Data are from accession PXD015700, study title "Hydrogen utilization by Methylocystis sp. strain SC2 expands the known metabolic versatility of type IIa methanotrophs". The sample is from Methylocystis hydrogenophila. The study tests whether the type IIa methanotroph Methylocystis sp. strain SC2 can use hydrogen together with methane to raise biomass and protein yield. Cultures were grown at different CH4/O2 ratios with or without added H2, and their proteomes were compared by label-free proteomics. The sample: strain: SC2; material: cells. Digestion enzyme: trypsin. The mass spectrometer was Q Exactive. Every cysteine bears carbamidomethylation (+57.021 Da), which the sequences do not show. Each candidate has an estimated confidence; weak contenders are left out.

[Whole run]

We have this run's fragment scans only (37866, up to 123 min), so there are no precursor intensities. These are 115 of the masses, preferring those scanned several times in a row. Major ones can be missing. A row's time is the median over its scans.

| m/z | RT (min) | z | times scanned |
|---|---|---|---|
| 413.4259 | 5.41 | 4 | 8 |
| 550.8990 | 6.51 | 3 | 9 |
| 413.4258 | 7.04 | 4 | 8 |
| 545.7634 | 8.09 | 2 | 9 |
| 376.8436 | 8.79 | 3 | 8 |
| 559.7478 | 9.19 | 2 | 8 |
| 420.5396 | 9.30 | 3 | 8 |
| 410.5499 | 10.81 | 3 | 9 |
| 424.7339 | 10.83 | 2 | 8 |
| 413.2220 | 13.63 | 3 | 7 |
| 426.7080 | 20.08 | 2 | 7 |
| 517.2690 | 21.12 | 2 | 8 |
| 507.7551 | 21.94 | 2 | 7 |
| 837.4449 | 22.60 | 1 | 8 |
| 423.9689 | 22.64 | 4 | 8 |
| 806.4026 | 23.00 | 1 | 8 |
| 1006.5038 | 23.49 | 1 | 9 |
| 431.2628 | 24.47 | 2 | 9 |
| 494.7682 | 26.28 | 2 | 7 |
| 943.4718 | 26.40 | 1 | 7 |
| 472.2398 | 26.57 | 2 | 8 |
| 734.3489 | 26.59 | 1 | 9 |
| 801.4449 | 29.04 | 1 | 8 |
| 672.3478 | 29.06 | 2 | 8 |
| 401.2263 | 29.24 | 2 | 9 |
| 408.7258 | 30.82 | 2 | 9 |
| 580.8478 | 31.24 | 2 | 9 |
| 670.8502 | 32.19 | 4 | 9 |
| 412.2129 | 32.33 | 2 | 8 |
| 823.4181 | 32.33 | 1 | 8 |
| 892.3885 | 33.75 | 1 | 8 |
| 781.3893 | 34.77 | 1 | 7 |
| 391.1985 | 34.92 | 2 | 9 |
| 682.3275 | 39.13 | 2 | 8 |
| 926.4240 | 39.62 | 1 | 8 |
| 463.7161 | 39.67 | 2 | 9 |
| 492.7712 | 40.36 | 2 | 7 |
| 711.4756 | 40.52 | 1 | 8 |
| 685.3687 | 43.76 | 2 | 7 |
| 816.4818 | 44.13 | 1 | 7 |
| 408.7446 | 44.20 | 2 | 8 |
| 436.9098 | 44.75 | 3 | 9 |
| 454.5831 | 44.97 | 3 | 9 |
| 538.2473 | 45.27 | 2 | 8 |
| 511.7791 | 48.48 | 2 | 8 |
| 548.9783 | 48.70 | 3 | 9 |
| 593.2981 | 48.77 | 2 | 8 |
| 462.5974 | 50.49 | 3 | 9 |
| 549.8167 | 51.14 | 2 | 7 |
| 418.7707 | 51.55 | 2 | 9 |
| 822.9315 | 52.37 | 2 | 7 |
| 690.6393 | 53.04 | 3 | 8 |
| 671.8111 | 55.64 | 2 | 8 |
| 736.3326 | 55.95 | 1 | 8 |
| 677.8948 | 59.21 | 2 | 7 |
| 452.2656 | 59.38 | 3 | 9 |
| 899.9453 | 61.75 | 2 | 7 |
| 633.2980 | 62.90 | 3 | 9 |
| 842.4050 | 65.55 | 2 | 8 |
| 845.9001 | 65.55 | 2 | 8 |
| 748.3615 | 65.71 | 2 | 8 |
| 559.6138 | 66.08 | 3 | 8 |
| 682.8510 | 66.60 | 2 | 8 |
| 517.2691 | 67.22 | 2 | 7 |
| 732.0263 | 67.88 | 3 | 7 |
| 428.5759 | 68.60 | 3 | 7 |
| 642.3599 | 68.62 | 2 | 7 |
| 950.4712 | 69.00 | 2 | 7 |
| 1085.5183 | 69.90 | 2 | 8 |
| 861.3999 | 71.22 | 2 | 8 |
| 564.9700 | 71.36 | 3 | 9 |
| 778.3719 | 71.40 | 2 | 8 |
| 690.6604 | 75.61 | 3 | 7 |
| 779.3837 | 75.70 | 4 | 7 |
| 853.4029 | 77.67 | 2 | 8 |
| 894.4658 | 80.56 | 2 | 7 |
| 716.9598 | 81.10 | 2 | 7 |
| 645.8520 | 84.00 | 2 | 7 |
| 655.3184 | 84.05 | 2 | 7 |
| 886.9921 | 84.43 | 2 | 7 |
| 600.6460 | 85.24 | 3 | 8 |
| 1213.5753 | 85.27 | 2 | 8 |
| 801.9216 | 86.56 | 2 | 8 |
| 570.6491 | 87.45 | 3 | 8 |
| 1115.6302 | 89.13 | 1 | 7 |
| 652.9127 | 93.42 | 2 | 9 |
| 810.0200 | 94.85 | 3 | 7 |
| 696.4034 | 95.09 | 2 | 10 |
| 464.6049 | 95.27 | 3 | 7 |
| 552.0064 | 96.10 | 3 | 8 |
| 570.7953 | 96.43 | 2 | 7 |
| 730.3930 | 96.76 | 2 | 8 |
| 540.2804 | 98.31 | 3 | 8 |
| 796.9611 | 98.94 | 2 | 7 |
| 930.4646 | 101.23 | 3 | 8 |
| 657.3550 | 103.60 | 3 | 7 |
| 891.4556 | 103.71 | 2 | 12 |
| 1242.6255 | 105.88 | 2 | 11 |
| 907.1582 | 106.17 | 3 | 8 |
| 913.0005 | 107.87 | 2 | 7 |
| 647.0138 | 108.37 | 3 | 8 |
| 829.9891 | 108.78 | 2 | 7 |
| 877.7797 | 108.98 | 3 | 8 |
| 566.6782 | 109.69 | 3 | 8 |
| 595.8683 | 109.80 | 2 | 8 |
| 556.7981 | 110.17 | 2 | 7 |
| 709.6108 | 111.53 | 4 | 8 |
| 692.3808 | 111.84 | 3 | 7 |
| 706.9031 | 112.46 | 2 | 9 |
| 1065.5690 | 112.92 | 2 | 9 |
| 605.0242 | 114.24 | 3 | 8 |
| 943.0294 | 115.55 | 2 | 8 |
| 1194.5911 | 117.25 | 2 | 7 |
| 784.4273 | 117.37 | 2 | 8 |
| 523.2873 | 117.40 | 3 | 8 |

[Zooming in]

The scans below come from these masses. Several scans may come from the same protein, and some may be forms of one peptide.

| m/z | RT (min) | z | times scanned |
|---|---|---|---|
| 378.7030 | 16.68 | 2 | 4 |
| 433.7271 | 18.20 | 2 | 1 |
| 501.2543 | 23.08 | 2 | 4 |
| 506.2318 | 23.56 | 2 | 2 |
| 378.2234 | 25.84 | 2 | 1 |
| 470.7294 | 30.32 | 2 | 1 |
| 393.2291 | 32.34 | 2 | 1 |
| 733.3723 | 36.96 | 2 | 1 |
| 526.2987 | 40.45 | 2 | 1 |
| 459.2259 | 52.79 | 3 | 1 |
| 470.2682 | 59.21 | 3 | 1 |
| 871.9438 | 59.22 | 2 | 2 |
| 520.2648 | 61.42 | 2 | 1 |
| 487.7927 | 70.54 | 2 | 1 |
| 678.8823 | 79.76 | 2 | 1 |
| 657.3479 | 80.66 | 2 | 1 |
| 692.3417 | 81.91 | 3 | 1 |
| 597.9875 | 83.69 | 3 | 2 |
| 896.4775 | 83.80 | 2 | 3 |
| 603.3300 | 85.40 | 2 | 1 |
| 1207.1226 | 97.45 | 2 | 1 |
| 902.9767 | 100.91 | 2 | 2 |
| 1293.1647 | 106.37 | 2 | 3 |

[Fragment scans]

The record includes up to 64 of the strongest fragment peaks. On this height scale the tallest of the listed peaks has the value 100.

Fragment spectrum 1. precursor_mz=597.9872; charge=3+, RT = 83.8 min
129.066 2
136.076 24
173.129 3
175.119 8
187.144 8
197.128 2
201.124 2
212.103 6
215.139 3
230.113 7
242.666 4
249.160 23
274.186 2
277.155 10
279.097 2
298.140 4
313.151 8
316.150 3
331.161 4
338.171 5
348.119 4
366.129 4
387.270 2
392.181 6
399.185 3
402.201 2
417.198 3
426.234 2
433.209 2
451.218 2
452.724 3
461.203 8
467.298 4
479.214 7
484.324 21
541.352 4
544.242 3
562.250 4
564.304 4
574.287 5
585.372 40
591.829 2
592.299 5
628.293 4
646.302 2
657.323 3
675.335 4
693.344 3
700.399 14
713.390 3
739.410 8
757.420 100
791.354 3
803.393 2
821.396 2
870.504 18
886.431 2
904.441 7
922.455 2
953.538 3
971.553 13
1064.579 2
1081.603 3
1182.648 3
Peak annotations: y1 = 175.12 | y2 = 274.19 | y3 = 387.27 | y4 = 484.32 | y4²⁺ = 242.67 | y5 = 585.37 | y6 = 700.40 | y7 = 757.42 | y8 = 870.50 | y9 = 971.55 | b2 = 277.16 | b3 = 392.18 | b4 = 479.21 | b5 = 592.30 | b6 = 693.34 | b7 = 821.40 | b8 = 922.46 | y4-NH3 = 467.30 | y7-H2O = 739.41 | y9-H2O = 953.54 | y10-H2O = 1081.60 | y11-H2O = 1182.65 | y11-H2O²⁺ = 591.83 | b4-H2O = 461.20 | b5-H2O = 574.29 | b6-H2O = 675.34 | b7-H2O = 803.39 | b8-H2O = 904.44 | a2 = 249.16 | a4 = 451.22 | a5 = 564.30 | internal SI-CO = 173.13 | internal IT-CO = 187.14 | internal IT-H2O = 197.13 | internal SI = 201.12 | internal TQ-H2O = 212.10 | internal IT = 215.14 | internal TQ = 230.11 | internal YD = 279.10 | internal DSI-H2O = 298.14 | internal TQT-H2O = 313.15 | internal DSI = 316.15 | internal TQT = 331.16 | internal YDS-H2O = 348.12 | internal YDS = 366.13 | internal DSIT = 417.20 | imm. Y = 136.08
Proposed sequence: IYDSITQTIGDTPLVR
Conf.: almost certain
Protein: cysteine synthase (cysK_2, A0A9W6GXR1, Methylocystis echinoides)

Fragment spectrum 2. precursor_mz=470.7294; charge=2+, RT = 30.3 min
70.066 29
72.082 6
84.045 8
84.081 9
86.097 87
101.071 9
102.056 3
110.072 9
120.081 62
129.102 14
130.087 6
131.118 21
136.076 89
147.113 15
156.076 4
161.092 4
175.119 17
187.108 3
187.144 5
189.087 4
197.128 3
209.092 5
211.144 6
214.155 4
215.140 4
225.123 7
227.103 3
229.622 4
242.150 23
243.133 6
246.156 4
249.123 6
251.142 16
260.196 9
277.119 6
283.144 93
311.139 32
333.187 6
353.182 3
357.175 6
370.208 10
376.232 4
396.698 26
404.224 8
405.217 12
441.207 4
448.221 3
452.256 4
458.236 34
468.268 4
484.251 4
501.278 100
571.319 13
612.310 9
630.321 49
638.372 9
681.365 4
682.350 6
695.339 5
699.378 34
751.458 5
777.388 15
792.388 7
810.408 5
Peak annotations: y1 = 175.12 | y2 = 246.16 | y3 = 333.19 | y4 = 404.22 | y5 = 501.28 | y5²⁺ = 251.14 | y6 = 630.32 | y7 = 777.39 | b2 = 311.14 | y5-NH3 = 484.25 | y6-H2O = 612.31 | a2 = 283.14 | internal EP-H2O = 209.09 | internal EP = 227.10 | internal FE-CO = 249.12 | internal FE = 277.12 | imm. P = 70.07 | imm. E-H2O = 84.05 | imm. E = 102.06 | imm. F = 120.08 | imm. Y = 136.08
Proposed sequence: YFEPASAR
Conf.: almost certain
Protein: Succinyl-diaminopimelate desuccinylase (dapE, A0A3G8M0W3, Methylocystis rosea)
Probable co-eluting peptide: LQQLPGER, charge 2, m/z 470.76; its peaks: b2 = 242.15 | b3 = 370.21 | y4 = 458.24 | y5 = 571.32 | y6 = 699.38

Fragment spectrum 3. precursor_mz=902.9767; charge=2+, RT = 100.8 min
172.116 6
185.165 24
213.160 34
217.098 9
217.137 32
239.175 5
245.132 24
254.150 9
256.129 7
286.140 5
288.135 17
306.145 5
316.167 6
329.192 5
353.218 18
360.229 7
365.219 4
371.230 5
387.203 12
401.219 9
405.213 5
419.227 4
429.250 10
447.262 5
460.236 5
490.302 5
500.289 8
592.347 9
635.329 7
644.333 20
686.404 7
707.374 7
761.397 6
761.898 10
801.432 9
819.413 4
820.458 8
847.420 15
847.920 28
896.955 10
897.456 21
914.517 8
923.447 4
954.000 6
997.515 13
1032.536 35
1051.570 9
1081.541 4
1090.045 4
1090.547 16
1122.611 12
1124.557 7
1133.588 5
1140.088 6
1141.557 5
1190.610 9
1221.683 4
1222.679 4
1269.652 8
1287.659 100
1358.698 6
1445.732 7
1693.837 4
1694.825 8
Peak annotations: y3 = 365.22 | y5 = 592.35 | y6 = 707.37 | y7 = 820.46 | y9 = 1032.54 | y10 = 1133.59 | y11 = 1190.61 | y12 = 1287.66 | y12²⁺ = 644.33 | y13 = 1358.70 | y14 = 1445.73 | b2 = 213.16 | b3 = 360.23 | b4 = 447.26 | y12-H2O = 1269.65 | y12-H2O²⁺ = 635.33 | b4-H2O = 429.25 | b5-H2O = 500.29 | a2 = 185.17 | internal SAP = 256.13 | internal FSA-H2O = 288.14 | internal FSA = 306.15 | internal VFSA = 405.21
Proposed sequence: IVFSAPGTPDIDNLFAK
Conf.: almost certain
Protein: Succinyl-diaminopimelate desuccinylase (dapE, A0A3G8M0W3, Methylocystis rosea)

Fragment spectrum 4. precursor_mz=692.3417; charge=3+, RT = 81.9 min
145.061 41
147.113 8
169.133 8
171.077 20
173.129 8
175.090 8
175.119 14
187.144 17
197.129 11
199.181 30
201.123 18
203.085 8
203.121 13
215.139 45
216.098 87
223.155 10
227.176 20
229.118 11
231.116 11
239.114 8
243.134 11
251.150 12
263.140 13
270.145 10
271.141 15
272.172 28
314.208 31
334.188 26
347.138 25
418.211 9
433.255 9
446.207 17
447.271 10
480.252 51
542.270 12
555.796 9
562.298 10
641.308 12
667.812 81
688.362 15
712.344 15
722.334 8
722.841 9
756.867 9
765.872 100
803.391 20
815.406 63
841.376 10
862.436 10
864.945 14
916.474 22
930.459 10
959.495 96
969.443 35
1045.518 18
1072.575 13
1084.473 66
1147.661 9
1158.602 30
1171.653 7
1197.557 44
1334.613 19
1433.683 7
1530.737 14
Peak annotations: y1 = 175.12 | y5 = 641.31 | y6 = 712.34 | y9 = 969.44 | y10 = 1084.47 | y11 = 1197.56 | y12 = 1334.61 | y12²⁺ = 667.81 | y13 = 1433.68 | y14 = 1530.74 | y14²⁺ = 765.87 | y15²⁺ = 815.41 | y16²⁺ = 864.95 | y17²⁺ = 930.46 | b2 = 145.06 | b3 = 216.10 | b4 = 347.14 | b5 = 446.21 | y14-H2O²⁺ = 756.87 | a5 = 418.21 | internal VP-CO = 169.13 | internal AM-CO = 175.09 | internal VP = 197.13 | internal ID-CO = 201.12 | internal AM = 203.09 | internal MV-CO = 203.12 | internal HI-CO = 223.16 | internal ID = 229.12 | internal MV = 231.12 | internal HI = 251.15 | internal PVH = 334.19 | internal VPVH = 433.26 | internal PVHI = 447.27 | internal PVHID = 562.30
Proposed sequence: SGAMVVPVHIDGAEATMFSR
Conf.: almost certain
Protein: Acyl-[ACP]--phospholipid O-acyltransferase (EHO51_15440, A0A3G8M7Q2, Methylocystis rosea)

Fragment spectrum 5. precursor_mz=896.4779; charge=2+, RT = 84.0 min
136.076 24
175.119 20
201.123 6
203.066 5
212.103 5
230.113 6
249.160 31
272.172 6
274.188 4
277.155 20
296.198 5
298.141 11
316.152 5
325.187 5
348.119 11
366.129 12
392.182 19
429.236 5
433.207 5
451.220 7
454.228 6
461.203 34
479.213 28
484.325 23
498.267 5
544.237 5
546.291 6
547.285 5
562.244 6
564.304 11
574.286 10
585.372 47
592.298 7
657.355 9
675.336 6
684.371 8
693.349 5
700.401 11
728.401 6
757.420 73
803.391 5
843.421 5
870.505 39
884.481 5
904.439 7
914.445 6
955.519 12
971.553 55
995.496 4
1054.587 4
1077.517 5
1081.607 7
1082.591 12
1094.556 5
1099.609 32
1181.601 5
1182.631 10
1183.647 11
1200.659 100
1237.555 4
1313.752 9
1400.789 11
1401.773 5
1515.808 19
Same neutral mass as scan 1, at another charge and at about the same time. The peaks in common include scan 1's y1, y2, y4, y5, y6, y7, y8 and y9.
Peak annotations: y1 = 175.12 | y2 = 274.19 | y4 = 484.33 | y5 = 585.37 | y6 = 700.40 | y7 = 757.42 | y8 = 870.51 | y9 = 971.55 | y10 = 1099.61 | y11 = 1200.66 | y12 = 1313.75 | y14 = 1515.81 | b2 = 277.16 | b3 = 392.18 | b4 = 479.21 | b5 = 592.30 | b6 = 693.35 | y10-H2O = 1081.61 | y10-NH3 = 1082.59 | b4-H2O = 461.20 | b5-H2O = 574.29 | b6-H2O = 675.34 | b7-H2O = 803.39 | b8-H2O = 904.44 | a2 = 249.16 | a4 = 451.22 | a5 = 564.30 | internal SI = 201.12 | internal DS = 203.07 | internal TQ-H2O = 212.10 | internal TQ = 230.11 | internal DSI-H2O = 298.14 | internal DSI = 316.15 | internal YDS-H2O = 348.12 | internal YDS = 366.13 | imm. Y = 136.08
Proposed sequence: IYDSITQTIGDTPLVR
Conf.: almost certain
Protein: cysteine synthase (cysK_2, A0A9W6GXR1, Methylocystis echinoides)

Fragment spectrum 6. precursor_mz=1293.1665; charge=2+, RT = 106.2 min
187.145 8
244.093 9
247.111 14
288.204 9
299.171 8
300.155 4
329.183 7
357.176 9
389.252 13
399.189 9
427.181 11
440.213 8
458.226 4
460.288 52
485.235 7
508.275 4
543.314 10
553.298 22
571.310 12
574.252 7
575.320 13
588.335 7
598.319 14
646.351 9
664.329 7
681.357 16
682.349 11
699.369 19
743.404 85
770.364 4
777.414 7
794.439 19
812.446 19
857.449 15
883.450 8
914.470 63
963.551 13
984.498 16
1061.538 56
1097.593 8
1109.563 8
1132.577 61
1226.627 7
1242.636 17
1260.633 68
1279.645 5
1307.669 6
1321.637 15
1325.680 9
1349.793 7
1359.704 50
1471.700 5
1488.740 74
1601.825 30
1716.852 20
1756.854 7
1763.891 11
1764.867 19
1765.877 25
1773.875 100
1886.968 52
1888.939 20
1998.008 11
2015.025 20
Peak annotations: y2 = 288.20 | y3 = 389.25 | y4 = 460.29 | y5 = 575.32 | y6 = 646.35 | y7 = 743.40 | y8 = 857.45 | y9 = 914.47 | y10 = 1061.54 | y11 = 1132.58 | y12 = 1260.63 | y13 = 1359.70 | y14 = 1488.74 | y15 = 1601.83 | y16 = 1716.85 | y17 = 1773.88 | y18 = 1886.97 | y19 = 2015.03 | y24²⁺ = 1242.64 | b5 = 458.23 | b6 = 571.31 | b7 = 699.37 | b8 = 812.45 | b10 = 984.50 | b11 = 1097.59 | b12 = 1226.63 | b13 = 1325.68 | y17-NH3 = 1756.85 | y19-NH3 = 1998.01 | b5-H2O = 440.21 | b6-H2O = 553.30 | b7-H2O = 681.36 | b7-NH3 = 682.35 | b8-H2O = 794.44 | a2 = 187.15 | a6 = 543.31 | internal GEG = 244.09 | internal GLQ = 299.17 | internal LGE = 300.16 | internal EVQ = 357.18
Proposed sequence: TLGEGLQLGDIEVQAFGNPADATLR
Conf.: almost certain
Protein: Protein-export membrane protein SecF (secF, A0A3G8M5W3, Methylocystis rosea)

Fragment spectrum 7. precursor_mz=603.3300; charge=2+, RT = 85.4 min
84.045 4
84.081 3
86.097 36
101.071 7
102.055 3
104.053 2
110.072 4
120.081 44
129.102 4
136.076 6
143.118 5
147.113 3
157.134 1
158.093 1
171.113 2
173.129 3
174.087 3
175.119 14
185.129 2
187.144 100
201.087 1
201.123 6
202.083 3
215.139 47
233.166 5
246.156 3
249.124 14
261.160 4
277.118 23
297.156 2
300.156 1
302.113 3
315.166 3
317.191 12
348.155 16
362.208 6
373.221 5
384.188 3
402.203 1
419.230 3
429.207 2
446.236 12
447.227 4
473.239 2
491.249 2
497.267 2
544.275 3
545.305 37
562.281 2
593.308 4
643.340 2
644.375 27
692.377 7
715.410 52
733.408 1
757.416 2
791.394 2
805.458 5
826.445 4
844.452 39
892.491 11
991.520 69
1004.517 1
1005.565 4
Peak annotations: y1 = 175.12 | y2 = 246.16 | y3 = 317.19 | y4 = 446.24 | y5 = 545.31 | y6 = 644.38 | y7 = 715.41 | y8 = 844.45 | y9 = 991.52 | b2 = 215.14 | b3 = 362.21 | b4 = 491.25 | b5 = 562.28 | y1-NH3 = 158.09 | y4-NH3 = 429.21 | y8-H2O = 826.45 | b4-H2O = 473.24 | b5-H2O = 544.28 | b6-H2O = 643.34 | a2 = 187.14 | internal AV-CO = 143.12 | internal AV = 171.11 | internal EA = 201.09 | internal LF-CO = 233.17 | internal FE-CO = 249.12 | internal LF = 261.16 | internal FE = 277.12 | internal EAV = 300.16 | internal FEA = 348.16 | internal FEAV = 447.23 | imm. E-H2O = 84.05 | imm. L/I = 86.10 | imm. E = 102.06 | imm. F = 120.08
Proposed sequence: TLFEAVVEAAR
Conf.: almost certain
Protein: Acyl-[ACP]--phospholipid O-acyltransferase (EHO51_15440, A0A3G8M7Q2, Methylocystis rosea)
Probable co-eluting peptide: NSLSIVSSMLR, charge 2, m/z 603.83; its peaks: b2 = 202.08 | b3 = 315.17 | y5 = 593.31 | y6 = 692.38 | y7 = 805.46 | y8 = 892.49

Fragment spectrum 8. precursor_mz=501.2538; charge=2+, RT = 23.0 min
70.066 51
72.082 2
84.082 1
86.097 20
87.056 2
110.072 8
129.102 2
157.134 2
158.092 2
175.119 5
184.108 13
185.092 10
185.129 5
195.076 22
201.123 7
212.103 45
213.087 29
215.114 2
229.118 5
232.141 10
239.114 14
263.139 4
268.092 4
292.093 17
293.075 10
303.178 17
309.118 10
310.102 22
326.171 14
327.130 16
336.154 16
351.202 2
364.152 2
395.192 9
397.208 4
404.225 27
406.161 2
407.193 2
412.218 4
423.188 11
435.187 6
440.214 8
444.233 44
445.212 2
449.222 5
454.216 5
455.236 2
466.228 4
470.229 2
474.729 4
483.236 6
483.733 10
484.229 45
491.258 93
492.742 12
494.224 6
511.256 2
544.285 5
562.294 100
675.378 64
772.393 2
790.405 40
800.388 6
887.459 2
Peak annotations: y1 = 175.12 | y2 = 232.14 | y3 = 303.18 | y8 = 790.41 | y9 = 887.46 | y9²⁺ = 444.23 | b2 = 212.10 | y1-NH3 = 158.09 | y2-NH3 = 215.11 | y8-H2O = 772.39 | b2-NH3 = 195.08 | a1 = 87.06 | a2 = 184.11 | parent-NH3²⁺ = 492.74 | imm. P = 70.07 | imm. L/I = 86.10
Proposed sequence: NPELASSAGR
Conf.: more likely than not
Protein: General stress protein (F7D13_07300, A0ABX6EGY5, Methylocystis rosea), if the peptide is right

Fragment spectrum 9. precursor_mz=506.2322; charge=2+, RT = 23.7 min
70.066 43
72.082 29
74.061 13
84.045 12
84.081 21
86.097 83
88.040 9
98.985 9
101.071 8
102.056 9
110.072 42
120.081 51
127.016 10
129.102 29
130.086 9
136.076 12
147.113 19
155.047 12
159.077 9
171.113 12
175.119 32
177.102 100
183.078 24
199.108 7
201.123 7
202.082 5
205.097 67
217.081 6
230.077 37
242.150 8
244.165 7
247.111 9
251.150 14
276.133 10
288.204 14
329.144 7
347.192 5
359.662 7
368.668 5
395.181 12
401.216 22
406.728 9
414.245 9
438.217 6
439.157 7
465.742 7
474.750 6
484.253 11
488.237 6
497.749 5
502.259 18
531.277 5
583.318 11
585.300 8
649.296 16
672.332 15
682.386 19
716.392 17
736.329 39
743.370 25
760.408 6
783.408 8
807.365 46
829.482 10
Peak annotations: y1 = 175.12 | y3 = 401.22 | y4 = 502.26 | y5 = 649.30 | y6 = 736.33 | y6²⁺ = 368.67 | y7 = 807.37 | b2 = 205.10 | b3 = 276.13 | y4-H2O = 484.25 | y5-CH4SO = 585.30 | y6-CH4SO = 672.33 | y6-H2O²⁺ = 359.66 | y7-CH4SO = 743.37 | y7-H2O²⁺ = 395.18 | a2 = 177.10 | internal AS = 159.08 | internal TP-CO = 171.11 | internal TP = 199.11 | imm. P = 70.07 | imm. T = 74.06 | imm. E-H2O = 84.05 | imm. E = 102.06 | imm. F = 120.08
Proposed sequence: GFASM[+15.9949]TPER
Conf.: almost certain
Protein: General stress protein (F7D13_07300, A0ABX6EGY5, Methylocystis rosea)

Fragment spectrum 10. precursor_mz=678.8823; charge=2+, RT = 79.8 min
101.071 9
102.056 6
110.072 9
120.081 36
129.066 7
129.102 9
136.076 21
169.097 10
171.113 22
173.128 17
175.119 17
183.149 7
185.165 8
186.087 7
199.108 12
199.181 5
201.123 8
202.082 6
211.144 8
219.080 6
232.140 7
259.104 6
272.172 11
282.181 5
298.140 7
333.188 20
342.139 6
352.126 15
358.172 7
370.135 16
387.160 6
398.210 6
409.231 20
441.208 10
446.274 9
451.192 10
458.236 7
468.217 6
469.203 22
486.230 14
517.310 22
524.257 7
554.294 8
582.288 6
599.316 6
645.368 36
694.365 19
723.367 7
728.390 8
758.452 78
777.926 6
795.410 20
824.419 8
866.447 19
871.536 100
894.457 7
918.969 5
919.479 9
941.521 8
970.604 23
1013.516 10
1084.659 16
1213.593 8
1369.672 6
Peak annotations: y1 = 175.12 | y3 = 333.19 | y4 = 446.27 | y5 = 517.31 | y6 = 645.37 | y7 = 758.45 | y8 = 871.54 | y9 = 970.60 | b2 = 129.07 | b3 = 186.09 | b5 = 387.16 | b6 = 486.23 | b7 = 599.32 | b5-NH3 = 370.14 | b6-H2O = 468.22 | b6-NH3 = 469.20 | b7-NH3 = 582.29 | a2 = 101.07 | a6 = 458.24 | internal LG = 171.11 | internal SN = 202.08 | internal GSN = 259.10 | internal GSNV = 358.17
Proposed sequence: GAGSNVILQALGTR
Conf.: almost certain
Protein: Serine/threonine-protein phosphatase (F7D13_09005, A0ABX6EHB4, Methylocystis rosea)

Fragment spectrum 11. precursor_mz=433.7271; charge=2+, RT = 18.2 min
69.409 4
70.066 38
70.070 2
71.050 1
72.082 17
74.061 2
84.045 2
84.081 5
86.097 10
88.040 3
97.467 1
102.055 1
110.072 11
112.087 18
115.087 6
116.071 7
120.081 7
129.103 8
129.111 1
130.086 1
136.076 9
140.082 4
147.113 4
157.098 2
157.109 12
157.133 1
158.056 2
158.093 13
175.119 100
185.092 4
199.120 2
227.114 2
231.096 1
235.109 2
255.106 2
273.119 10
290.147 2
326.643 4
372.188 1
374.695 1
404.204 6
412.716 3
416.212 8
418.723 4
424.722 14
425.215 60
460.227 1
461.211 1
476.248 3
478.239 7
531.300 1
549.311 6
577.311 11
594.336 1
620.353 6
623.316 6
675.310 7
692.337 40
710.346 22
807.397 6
Peak annotations: y1 = 175.12 | y2 = 290.15 | y4 = 476.25 | y5 = 623.32 | y6 = 710.35 | b4 = 478.24 | b5 = 577.31 | b6 = 692.34 | y1-H2O = 157.11 | y1-NH3 = 158.09 | y2-NH3 = 273.12 | y3-NH3 = 372.19 | b2-NH3 = 227.11 | b4-H2O = 460.23 | b4-NH3 = 461.21 | b6-NH3 = 675.31 | a5 = 549.31 | parent-H2O²⁺ = 424.72 | parent-NH3²⁺ = 425.22 | internal SF = 235.11 | imm. V = 72.08 | imm. D = 88.04 | imm. R-NH3 = 112.09 | imm. F = 120.08
Proposed sequence: RSFSVDR
Conf.: almost certain
Protein: General stress protein (F7D13_07300, A0ABX6EGY5, Methylocystis rosea)

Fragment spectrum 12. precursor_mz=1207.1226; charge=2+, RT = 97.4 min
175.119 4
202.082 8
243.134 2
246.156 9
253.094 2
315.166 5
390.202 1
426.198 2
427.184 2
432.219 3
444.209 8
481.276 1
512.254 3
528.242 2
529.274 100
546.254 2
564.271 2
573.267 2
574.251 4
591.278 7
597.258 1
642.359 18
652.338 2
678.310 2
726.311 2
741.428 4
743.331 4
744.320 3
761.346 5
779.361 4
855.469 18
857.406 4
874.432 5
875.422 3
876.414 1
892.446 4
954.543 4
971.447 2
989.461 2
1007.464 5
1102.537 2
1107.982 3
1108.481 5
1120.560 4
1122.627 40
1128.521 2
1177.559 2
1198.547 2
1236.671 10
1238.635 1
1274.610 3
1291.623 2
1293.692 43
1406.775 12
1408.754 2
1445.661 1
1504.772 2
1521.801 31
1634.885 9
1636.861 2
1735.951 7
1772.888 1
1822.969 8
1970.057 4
Peak annotations: y1 = 175.12 | y2 = 246.16 | y4 = 432.22 | y5 = 529.27 | y6 = 642.36 | y7 = 741.43 | y8 = 855.47 | y9 = 954.54 | y11 = 1122.63 | y12 = 1236.67 | y13 = 1293.69 | y14 = 1406.78 | y15 = 1521.80 | y16 = 1634.89 | y17 = 1735.95 | y18 = 1822.97 | b2 = 202.08 | b3 = 315.17 | b4 = 444.21 | b5 = 591.28 | b6 = 678.31 | b7 = 779.36 | b8 = 892.45 | b9 = 1007.46 | b10 = 1120.56 | b12 = 1291.62 | y15-NH3 = 1504.77 | b4-H2O = 426.20 | b4-NH3 = 427.18 | b5-H2O = 573.27 | b5-NH3 = 574.25 | b7-H2O = 761.35 | b8-H2O = 874.43 | b8-NH3 = 875.42 | b9-H2O = 989.46 | b10-H2O = 1102.54 | internal LE = 243.13 | internal LEF = 390.20 | internal PAVNV = 481.28
Proposed sequence: SNLEFSTIDIGNPAVNVIPGEAR
Conf.: almost certain
Protein: Succinyl-diaminopimelate desuccinylase (dapE, A0A3G8M0W3, Methylocystis rosea)

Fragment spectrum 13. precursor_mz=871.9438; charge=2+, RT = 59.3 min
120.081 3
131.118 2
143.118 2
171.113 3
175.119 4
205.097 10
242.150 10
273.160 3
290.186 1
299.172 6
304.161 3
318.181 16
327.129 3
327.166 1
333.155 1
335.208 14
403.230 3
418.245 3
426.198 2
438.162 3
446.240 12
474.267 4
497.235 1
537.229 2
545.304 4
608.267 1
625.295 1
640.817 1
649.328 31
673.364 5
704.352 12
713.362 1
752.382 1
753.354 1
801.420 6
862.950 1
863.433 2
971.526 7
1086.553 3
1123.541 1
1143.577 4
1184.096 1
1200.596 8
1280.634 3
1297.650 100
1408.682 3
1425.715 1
Peak annotations: y1 = 175.12 | y2 = 304.16 | y3 = 403.23 | y4 = 474.27 | y5 = 545.30 | y6 = 673.36 | y7 = 801.42 | y9 = 971.53 | y10 = 1086.55 | y11 = 1143.58 | y12 = 1200.60 | y13 = 1297.65 | y13²⁺ = 649.33 | y14 = 1425.72 | y14²⁺ = 713.36 | b2 = 205.10 | b3 = 318.18 | b4 = 446.24 | y13-NH3 = 1280.63 | y13-NH3²⁺ = 640.82 | y14-NH3 = 1408.68 | y14-H2O²⁺ = 704.35 | a3 = 290.19 | a4 = 418.25 | parent-NH3²⁺ = 863.43 | internal GL-CO = 143.12 | internal GL = 171.11 | internal LQ = 242.15 | internal GLQ = 299.17 | internal PGGD = 327.13 | internal PGGDV = 426.20 | internal PGGDVA = 497.24 | imm. F = 120.08
Proposed sequence: FGLQPGGDVAQQAAVER
Conf.: almost certain
Protein: Protein-export membrane protein SecF (secF, A0A3G8M5W3, Methylocystis rosea)

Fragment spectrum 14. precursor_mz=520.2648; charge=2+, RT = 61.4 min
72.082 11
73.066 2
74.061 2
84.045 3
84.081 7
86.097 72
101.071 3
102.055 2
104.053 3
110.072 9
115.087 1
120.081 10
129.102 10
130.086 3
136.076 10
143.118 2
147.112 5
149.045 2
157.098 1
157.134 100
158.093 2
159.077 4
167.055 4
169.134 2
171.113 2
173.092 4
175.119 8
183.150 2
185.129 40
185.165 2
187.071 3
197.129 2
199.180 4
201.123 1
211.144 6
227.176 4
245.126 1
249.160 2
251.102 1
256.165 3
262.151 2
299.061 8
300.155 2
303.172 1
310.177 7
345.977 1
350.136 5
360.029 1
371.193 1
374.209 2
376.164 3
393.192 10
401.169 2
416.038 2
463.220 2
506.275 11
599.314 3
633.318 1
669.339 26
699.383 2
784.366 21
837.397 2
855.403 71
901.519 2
Peak annotations: y1 = 175.12 | y2 = 262.15 | y3 = 393.19 | y4 = 506.28 | y7 = 855.40 | b2 = 185.13 | b3 = 300.16 | y1-NH3 = 158.09 | y2-NH3 = 245.13 | y3-NH3 = 376.16 | y7-H2O = 837.40 | a2 = 157.13 | internal AD-CO = 159.08 | internal AD = 187.07 | internal SL = 201.12 | internal DFS = 350.14 | internal DFSL = 463.22 | imm. L/I = 86.10 | imm. M = 104.05 | imm. F = 120.08
Proposed sequence: LADFSLMSR
Conf.: almost certain
Protein: Multidrug transporter (LMG27198_15630, A0A9W6LRN0, Methylocystis echinoides)

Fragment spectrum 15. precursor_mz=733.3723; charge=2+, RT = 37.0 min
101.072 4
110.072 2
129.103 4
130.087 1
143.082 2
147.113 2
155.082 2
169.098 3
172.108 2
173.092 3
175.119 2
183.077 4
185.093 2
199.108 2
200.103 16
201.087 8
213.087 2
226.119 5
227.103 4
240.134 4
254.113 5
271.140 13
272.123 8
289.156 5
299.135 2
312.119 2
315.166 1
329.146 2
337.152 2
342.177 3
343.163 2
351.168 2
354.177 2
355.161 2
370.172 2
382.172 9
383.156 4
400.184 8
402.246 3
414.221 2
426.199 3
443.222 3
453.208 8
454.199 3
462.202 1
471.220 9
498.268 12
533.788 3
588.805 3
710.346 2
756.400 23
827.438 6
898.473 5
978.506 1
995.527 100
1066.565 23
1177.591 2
Peak annotations: none
Proposed sequence: no confident match

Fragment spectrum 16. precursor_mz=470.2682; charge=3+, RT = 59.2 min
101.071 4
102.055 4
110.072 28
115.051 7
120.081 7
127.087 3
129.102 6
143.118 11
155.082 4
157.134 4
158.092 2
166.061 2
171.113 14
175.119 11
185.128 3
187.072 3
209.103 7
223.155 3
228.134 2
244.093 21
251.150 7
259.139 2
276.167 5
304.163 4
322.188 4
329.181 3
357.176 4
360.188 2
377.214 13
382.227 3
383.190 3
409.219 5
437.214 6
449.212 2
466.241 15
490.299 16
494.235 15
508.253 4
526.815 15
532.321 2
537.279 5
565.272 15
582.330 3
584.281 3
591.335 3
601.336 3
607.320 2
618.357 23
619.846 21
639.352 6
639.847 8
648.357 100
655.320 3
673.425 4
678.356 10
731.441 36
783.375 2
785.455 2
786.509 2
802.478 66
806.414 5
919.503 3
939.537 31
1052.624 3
Peak annotations: y1 = 175.12 | y2 = 276.17 | y3 = 377.21 | y4 = 490.30 | y5 = 618.36 | y6 = 731.44 | y7 = 802.48 | y8 = 939.54 | y9 = 1052.62 | y9²⁺ = 526.82 | y10²⁺ = 591.34 | y11²⁺ = 619.85 | y12²⁺ = 648.36 | b2 = 171.11 | b3 = 228.13 | b4 = 357.18 | b6 = 607.32 | b6²⁺ = 304.16 | b7 = 678.36 | b9 = 919.50 | y1-NH3 = 158.09 | y2-NH3 = 259.14 | y3-NH3 = 360.19 | y5-NH3 = 601.34 | y7-NH3 = 785.46 | y10-H2O²⁺ = 582.33 | y12-H2O²⁺ = 639.35 | y12-NH3²⁺ = 639.85 | a2 = 143.12 | a4 = 329.18 | internal GG = 115.05 | internal AL-CO = 157.13 | internal AL = 185.13 | internal GE = 187.07 | internal HA = 209.10 | internal LH-CO = 223.16 | internal GGE = 244.09 | internal LH = 251.15 | internal LHA = 322.19 | internal GELH = 437.21 | imm. Q = 101.07 | imm. E = 102.06 | imm. H = 110.07
Proposed sequence: LGGELHALQLTTR
Conf.: almost certain
Protein: BolA family transcriptional regulator (EHO51_14540, A0A3G8M9F8, Methylocystis rosea)

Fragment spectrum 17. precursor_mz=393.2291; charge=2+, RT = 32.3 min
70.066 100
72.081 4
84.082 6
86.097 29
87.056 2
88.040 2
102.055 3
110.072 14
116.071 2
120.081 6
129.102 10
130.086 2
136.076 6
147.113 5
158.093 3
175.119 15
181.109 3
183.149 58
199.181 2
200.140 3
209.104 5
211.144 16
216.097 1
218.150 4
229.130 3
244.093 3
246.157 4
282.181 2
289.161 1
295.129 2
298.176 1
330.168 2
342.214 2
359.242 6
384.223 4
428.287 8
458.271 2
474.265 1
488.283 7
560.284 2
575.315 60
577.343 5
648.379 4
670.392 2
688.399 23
Peak annotations: none
Proposed sequence: no peptide assigned

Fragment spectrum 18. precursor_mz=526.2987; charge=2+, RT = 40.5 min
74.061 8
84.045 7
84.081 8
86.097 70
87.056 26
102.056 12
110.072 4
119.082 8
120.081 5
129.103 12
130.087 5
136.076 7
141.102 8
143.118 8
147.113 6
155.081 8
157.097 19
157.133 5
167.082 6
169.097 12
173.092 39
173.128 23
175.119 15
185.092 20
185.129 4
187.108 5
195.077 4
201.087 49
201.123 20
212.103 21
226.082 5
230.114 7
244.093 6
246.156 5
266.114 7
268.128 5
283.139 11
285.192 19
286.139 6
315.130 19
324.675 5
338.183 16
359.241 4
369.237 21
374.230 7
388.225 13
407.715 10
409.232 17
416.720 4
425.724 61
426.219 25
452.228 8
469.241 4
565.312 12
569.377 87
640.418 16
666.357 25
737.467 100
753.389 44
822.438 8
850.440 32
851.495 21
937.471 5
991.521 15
Peak annotations: y1 = 175.12 | y2 = 246.16 | y3 = 359.24 | y5 = 569.38 | y5²⁺ = 285.19 | y6 = 640.42 | y7 = 737.47 | y7²⁺ = 369.24 | b2 = 201.09 | b3 = 315.13 | a2 = 173.09 | internal PA-CO = 141.10 | internal IA-CO = 157.13 | internal PA = 169.10 | internal IA = 185.13 | internal NP = 212.10 | internal EN-H2O = 226.08 | internal EN = 244.09 | internal NPA = 283.14 | imm. E-H2O = 84.05 | imm. L/I = 86.10 | imm. N = 87.06 | imm. E = 102.06
Proposed sequence: AENPAPIIAR
Conf.: almost certain
Protein: Succinyl-diaminopimelate desuccinylase (dapE, A0A3G8M0W3, Methylocystis rosea)
Probable co-eluting peptide: LSPSTINYR, charge 2, m/z 525.78; its peaks: b2 = 201.12 | y2 = 338.18 | y3 = 452.23 | y4 = 565.31 | y5 = 666.36 | y6 = 753.39 | y7 = 850.44 | y8 = 937.47

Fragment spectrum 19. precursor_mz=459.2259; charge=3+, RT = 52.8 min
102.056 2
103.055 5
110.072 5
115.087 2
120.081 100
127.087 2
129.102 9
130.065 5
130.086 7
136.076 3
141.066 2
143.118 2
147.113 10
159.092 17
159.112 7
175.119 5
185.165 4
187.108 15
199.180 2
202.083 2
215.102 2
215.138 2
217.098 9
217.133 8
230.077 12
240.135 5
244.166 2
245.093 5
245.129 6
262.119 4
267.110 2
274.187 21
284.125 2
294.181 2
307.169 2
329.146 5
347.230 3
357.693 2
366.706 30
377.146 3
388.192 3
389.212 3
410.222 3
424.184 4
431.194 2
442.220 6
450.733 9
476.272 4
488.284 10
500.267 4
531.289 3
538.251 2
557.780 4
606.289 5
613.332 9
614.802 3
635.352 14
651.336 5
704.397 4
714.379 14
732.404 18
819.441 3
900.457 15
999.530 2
Peak annotations: y1 = 147.11 | y3 = 347.23 | y4 = 476.27 | y5 = 613.33 | y5²⁺ = 307.17 | y6 = 714.38 | y6²⁺ = 357.69 | y7 = 900.46 | y7²⁺ = 450.73 | y8 = 999.53 | y8²⁺ = 500.27 | y9²⁺ = 557.78 | y10²⁺ = 614.80 | b2 = 262.12 | b3 = 377.15 | y1-H2O = 129.10 | y1-NH3 = 130.09 | y7-NH3²⁺ = 442.22 | b2-NH3 = 245.09 | internal DV-CO = 187.11 | internal ND-CO = 202.08 | internal DV = 215.10 | internal ND = 230.08 | internal HE = 267.11 | internal NDV = 329.15 | imm. E = 102.06 | imm. H = 110.07 | imm. F = 120.08 | imm. W = 159.09
Proposed sequence: FNDVWTHESLK
Conf.: almost certain
Protein: a variant or close relative of Succinyl-diaminopimelate desuccinylase (dapE, A0A3G8M0W3, Methylocystis rosea)

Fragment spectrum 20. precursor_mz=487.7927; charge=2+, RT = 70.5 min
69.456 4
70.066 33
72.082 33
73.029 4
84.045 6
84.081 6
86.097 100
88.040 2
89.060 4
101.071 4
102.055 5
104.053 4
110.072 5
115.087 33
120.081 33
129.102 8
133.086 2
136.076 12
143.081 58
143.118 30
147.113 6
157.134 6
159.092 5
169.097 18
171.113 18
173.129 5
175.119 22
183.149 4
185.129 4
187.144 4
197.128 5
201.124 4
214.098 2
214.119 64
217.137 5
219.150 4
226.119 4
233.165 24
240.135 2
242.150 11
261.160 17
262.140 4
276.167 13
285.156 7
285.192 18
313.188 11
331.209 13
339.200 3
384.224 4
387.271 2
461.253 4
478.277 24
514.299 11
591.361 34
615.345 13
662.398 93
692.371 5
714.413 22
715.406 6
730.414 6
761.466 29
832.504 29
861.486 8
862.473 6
Peak annotations: y1 = 175.12 | y3 = 331.21 | y4 = 478.28 | y5 = 591.36 | y6 = 662.40 | y7 = 761.47 | y8 = 832.50 | b2 = 143.08 | b3 = 214.12 | b4 = 313.19 | b5 = 384.22 | y4-NH3 = 461.25 | a2 = 115.09 | a4 = 285.19 | internal AV-CO = 143.12 | internal AL-CO = 157.13 | internal AV = 171.11 | internal AL = 185.13 | internal LF-CO = 233.17 | internal AAV = 242.15 | internal LF = 261.16 | imm. V = 72.08 | imm. L/I = 86.10 | imm. F = 120.08
Proposed sequence: AAAVALFGVR
Conf.: almost certain
Protein: Hopanoid biosynthesis associated radical SAM protein HpnH (LMG27198_09440, A0A9W6GRX0, Methylocystis echinoides)

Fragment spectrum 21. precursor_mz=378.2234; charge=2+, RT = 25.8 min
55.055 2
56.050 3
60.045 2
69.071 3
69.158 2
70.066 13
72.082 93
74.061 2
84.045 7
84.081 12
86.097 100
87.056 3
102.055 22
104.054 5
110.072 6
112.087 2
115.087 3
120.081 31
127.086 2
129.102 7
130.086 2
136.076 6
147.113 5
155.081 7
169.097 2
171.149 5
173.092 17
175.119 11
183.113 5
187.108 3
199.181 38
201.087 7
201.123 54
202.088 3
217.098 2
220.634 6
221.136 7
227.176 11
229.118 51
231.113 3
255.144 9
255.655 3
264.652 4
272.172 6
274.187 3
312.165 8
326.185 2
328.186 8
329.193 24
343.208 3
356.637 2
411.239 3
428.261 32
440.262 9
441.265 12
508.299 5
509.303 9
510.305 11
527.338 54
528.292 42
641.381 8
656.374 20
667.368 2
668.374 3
Peak annotations: y1 = 175.12 | y2 = 272.17 | y3 = 329.19 | y4 = 428.26 | y6 = 656.37 | b2 = 229.12 | b3 = 328.19 | y2-NH3 = 255.14 | y3-NH3 = 312.17 | y4-NH3 = 411.24 | y5-NH3 = 510.31 | y5-NH3²⁺ = 255.66 | a2 = 201.12 | internal GP-CO = 127.09 | internal GP = 155.08 | imm. P = 70.07 | imm. V = 72.08 | imm. E-H2O = 84.05 | imm. E = 102.06 | imm. R-NH3 = 112.09
Proposed sequence: VEVVGPR
Conf.: almost certain
Protein: Protein-export membrane protein SecF (secF, A0A3G8M5W3, Methylocystis rosea)

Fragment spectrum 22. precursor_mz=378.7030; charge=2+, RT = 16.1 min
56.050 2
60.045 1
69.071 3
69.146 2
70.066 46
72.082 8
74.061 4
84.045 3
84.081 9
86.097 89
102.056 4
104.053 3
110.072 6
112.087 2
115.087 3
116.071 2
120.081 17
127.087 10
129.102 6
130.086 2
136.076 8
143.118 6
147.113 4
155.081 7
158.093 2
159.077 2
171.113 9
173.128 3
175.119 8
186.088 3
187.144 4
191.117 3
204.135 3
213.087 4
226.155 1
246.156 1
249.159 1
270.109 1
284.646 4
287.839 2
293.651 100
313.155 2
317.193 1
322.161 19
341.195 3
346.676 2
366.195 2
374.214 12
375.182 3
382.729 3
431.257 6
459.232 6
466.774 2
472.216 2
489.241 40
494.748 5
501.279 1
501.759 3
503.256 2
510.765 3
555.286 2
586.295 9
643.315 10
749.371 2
Peak annotations: y1 = 175.12 | y2 = 246.16 | y3 = 374.21 | y4 = 489.24 | y5 = 586.30 | y5²⁺ = 293.65 | y6 = 643.32 | y6²⁺ = 322.16 | b2 = 171.11 | y1-NH3 = 158.09 | y4-NH3 = 472.22 | y5-H2O²⁺ = 284.65 | y6-H2O²⁺ = 313.16 | a2 = 143.12 | internal GP-CO = 127.09 | internal GP = 155.08 | internal PD = 213.09 | internal GPD = 270.11 | imm. P = 70.07 | imm. Q-NH3 = 84.05 | imm. L/I = 86.10 | imm. R-NH3 = 112.09
Proposed sequence: LGPDQAR
Conf.: less likely

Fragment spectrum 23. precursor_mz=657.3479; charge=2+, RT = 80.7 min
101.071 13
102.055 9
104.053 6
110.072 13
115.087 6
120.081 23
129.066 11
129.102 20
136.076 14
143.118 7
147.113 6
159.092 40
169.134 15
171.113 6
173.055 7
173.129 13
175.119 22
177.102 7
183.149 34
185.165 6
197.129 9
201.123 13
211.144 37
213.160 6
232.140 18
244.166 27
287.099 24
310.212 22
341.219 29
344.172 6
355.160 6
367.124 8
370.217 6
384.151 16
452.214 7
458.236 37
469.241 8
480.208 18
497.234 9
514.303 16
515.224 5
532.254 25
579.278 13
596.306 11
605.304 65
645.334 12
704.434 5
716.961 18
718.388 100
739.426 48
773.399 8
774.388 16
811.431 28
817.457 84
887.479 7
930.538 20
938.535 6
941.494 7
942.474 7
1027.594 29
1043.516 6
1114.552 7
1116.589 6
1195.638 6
Peak annotations: y1 = 175.12 | y2 = 232.14 | y4 = 458.24 | y5 = 605.30 | y6 = 718.39 | y7 = 817.46 | y8 = 930.54 | y9 = 1027.59 | y9²⁺ = 514.30 | b2 = 173.06 | b3 = 287.10 | b4 = 384.15 | b5 = 497.23 | b6 = 596.31 | b4-NH3 = 367.12 | b5-NH3 = 480.21 | b6-NH3 = 579.28 | a5 = 469.24 | internal PL-CO = 183.15 | internal LV-CO = 185.17 | internal PL = 211.14 | internal LV = 213.16 | internal PLV = 310.21 | imm. E = 102.06 | imm. F = 120.08
Proposed sequence: DGNPLVIFPEGR
Conf.: almost certain
Protein: Acyl-[ACP]--phospholipid O-acyltransferase (EHO51_15440, A0A3G8M7Q2, Methylocystis rosea)

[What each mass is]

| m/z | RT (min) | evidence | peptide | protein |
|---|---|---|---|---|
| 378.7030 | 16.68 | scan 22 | LGPDQAR (only a guess) | - |
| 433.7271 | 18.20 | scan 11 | RSFSVDR | General stress protein (A0ABX6EGY5) |
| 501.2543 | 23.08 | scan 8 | NPELASSAGR (uncertain) | General stress protein (A0ABX6EGY5), if the peptide is right |
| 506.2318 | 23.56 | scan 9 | GFASM[+15.9949]TPER | General stress protein (A0ABX6EGY5) |
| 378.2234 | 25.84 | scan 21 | VEVVGPR | secF |
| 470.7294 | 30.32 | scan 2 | YFEPASAR | dapE |
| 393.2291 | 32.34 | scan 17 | not assigned | - |
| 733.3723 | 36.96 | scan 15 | not assigned | - |
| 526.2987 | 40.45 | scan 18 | AENPAPIIAR | dapE |
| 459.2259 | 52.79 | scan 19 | FNDVWTHESLK | a variant or close relative of dapE |
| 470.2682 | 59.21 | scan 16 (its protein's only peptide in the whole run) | LGGELHALQLTTR | BolA family transcriptional regulator (A0A3G8M9F8) (rests on one peptide) |
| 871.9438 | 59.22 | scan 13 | FGLQPGGDVAQQAAVER | secF |
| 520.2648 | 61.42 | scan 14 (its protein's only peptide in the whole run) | LADFSLMSR | Multidrug transporter (A0A9W6LRN0) (rests on one peptide) |
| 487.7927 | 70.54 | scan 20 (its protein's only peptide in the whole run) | AAAVALFGVR | Hopanoid biosynthesis associated radical SAM protein HpnH (A0A9W6GRX0) (rests on one peptide) |
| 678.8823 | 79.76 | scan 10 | GAGSNVILQALGTR | Serine/threonine-protein phosphatase (A0ABX6EHB4) |
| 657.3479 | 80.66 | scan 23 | DGNPLVIFPEGR | Acyl-[ACP]--phospholipid O-acyltransferase (A0A3G8M7Q2) |
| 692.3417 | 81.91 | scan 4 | SGAMVVPVHIDGAEATMFSR | Acyl-[ACP]--phospholipid O-acyltransferase (A0A3G8M7Q2) |
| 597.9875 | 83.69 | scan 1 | IYDSITQTIGDTPLVR | cysteine synthase (A0A9W6GXR1) |
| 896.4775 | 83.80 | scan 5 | IYDSITQTIGDTPLVR | cysteine synthase (A0A9W6GXR1) |
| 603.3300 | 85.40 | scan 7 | TLFEAVVEAAR | Acyl-[ACP]--phospholipid O-acyltransferase (A0A3G8M7Q2) |
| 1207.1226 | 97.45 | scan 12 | SNLEFSTIDIGNPAVNVIPGEAR | dapE |
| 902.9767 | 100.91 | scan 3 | IVFSAPGTPDIDNLFAK | dapE |
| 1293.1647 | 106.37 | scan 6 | TLGEGLQLGDIEVQAFGNPADATLR | secF |

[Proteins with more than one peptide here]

- Scans 2, 3, 12, 18 and 19: 5 peptides of Succinyl-diaminopimelate desuccinylase (dapE, A0A3G8M0W3, Methylocystis rosea) or of its close relatives.
- Scans 4, 7 and 23: 3 peptides of Acyl-[ACP]--phospholipid O-acyltransferase (EHO51_15440, A0A3G8M7Q2, Methylocystis rosea). These scans cover residues 517-528, 549-568 and 628-638 of its 1152 residues.
- Scans 6, 13 and 21: 3 peptides of Protein-export membrane protein SecF (secF, A0A3G8M5W3, Methylocystis rosea). These scans cover residues 70-111 and 125-131 of its 351 residues.
- Scans 9 and 11: 2 peptides of General stress protein (F7D13_07300, A0ABX6EGY5, Methylocystis rosea). These scans cover residues 13-21 and 63-69 of its 97 residues. Scan 8 may belong here too.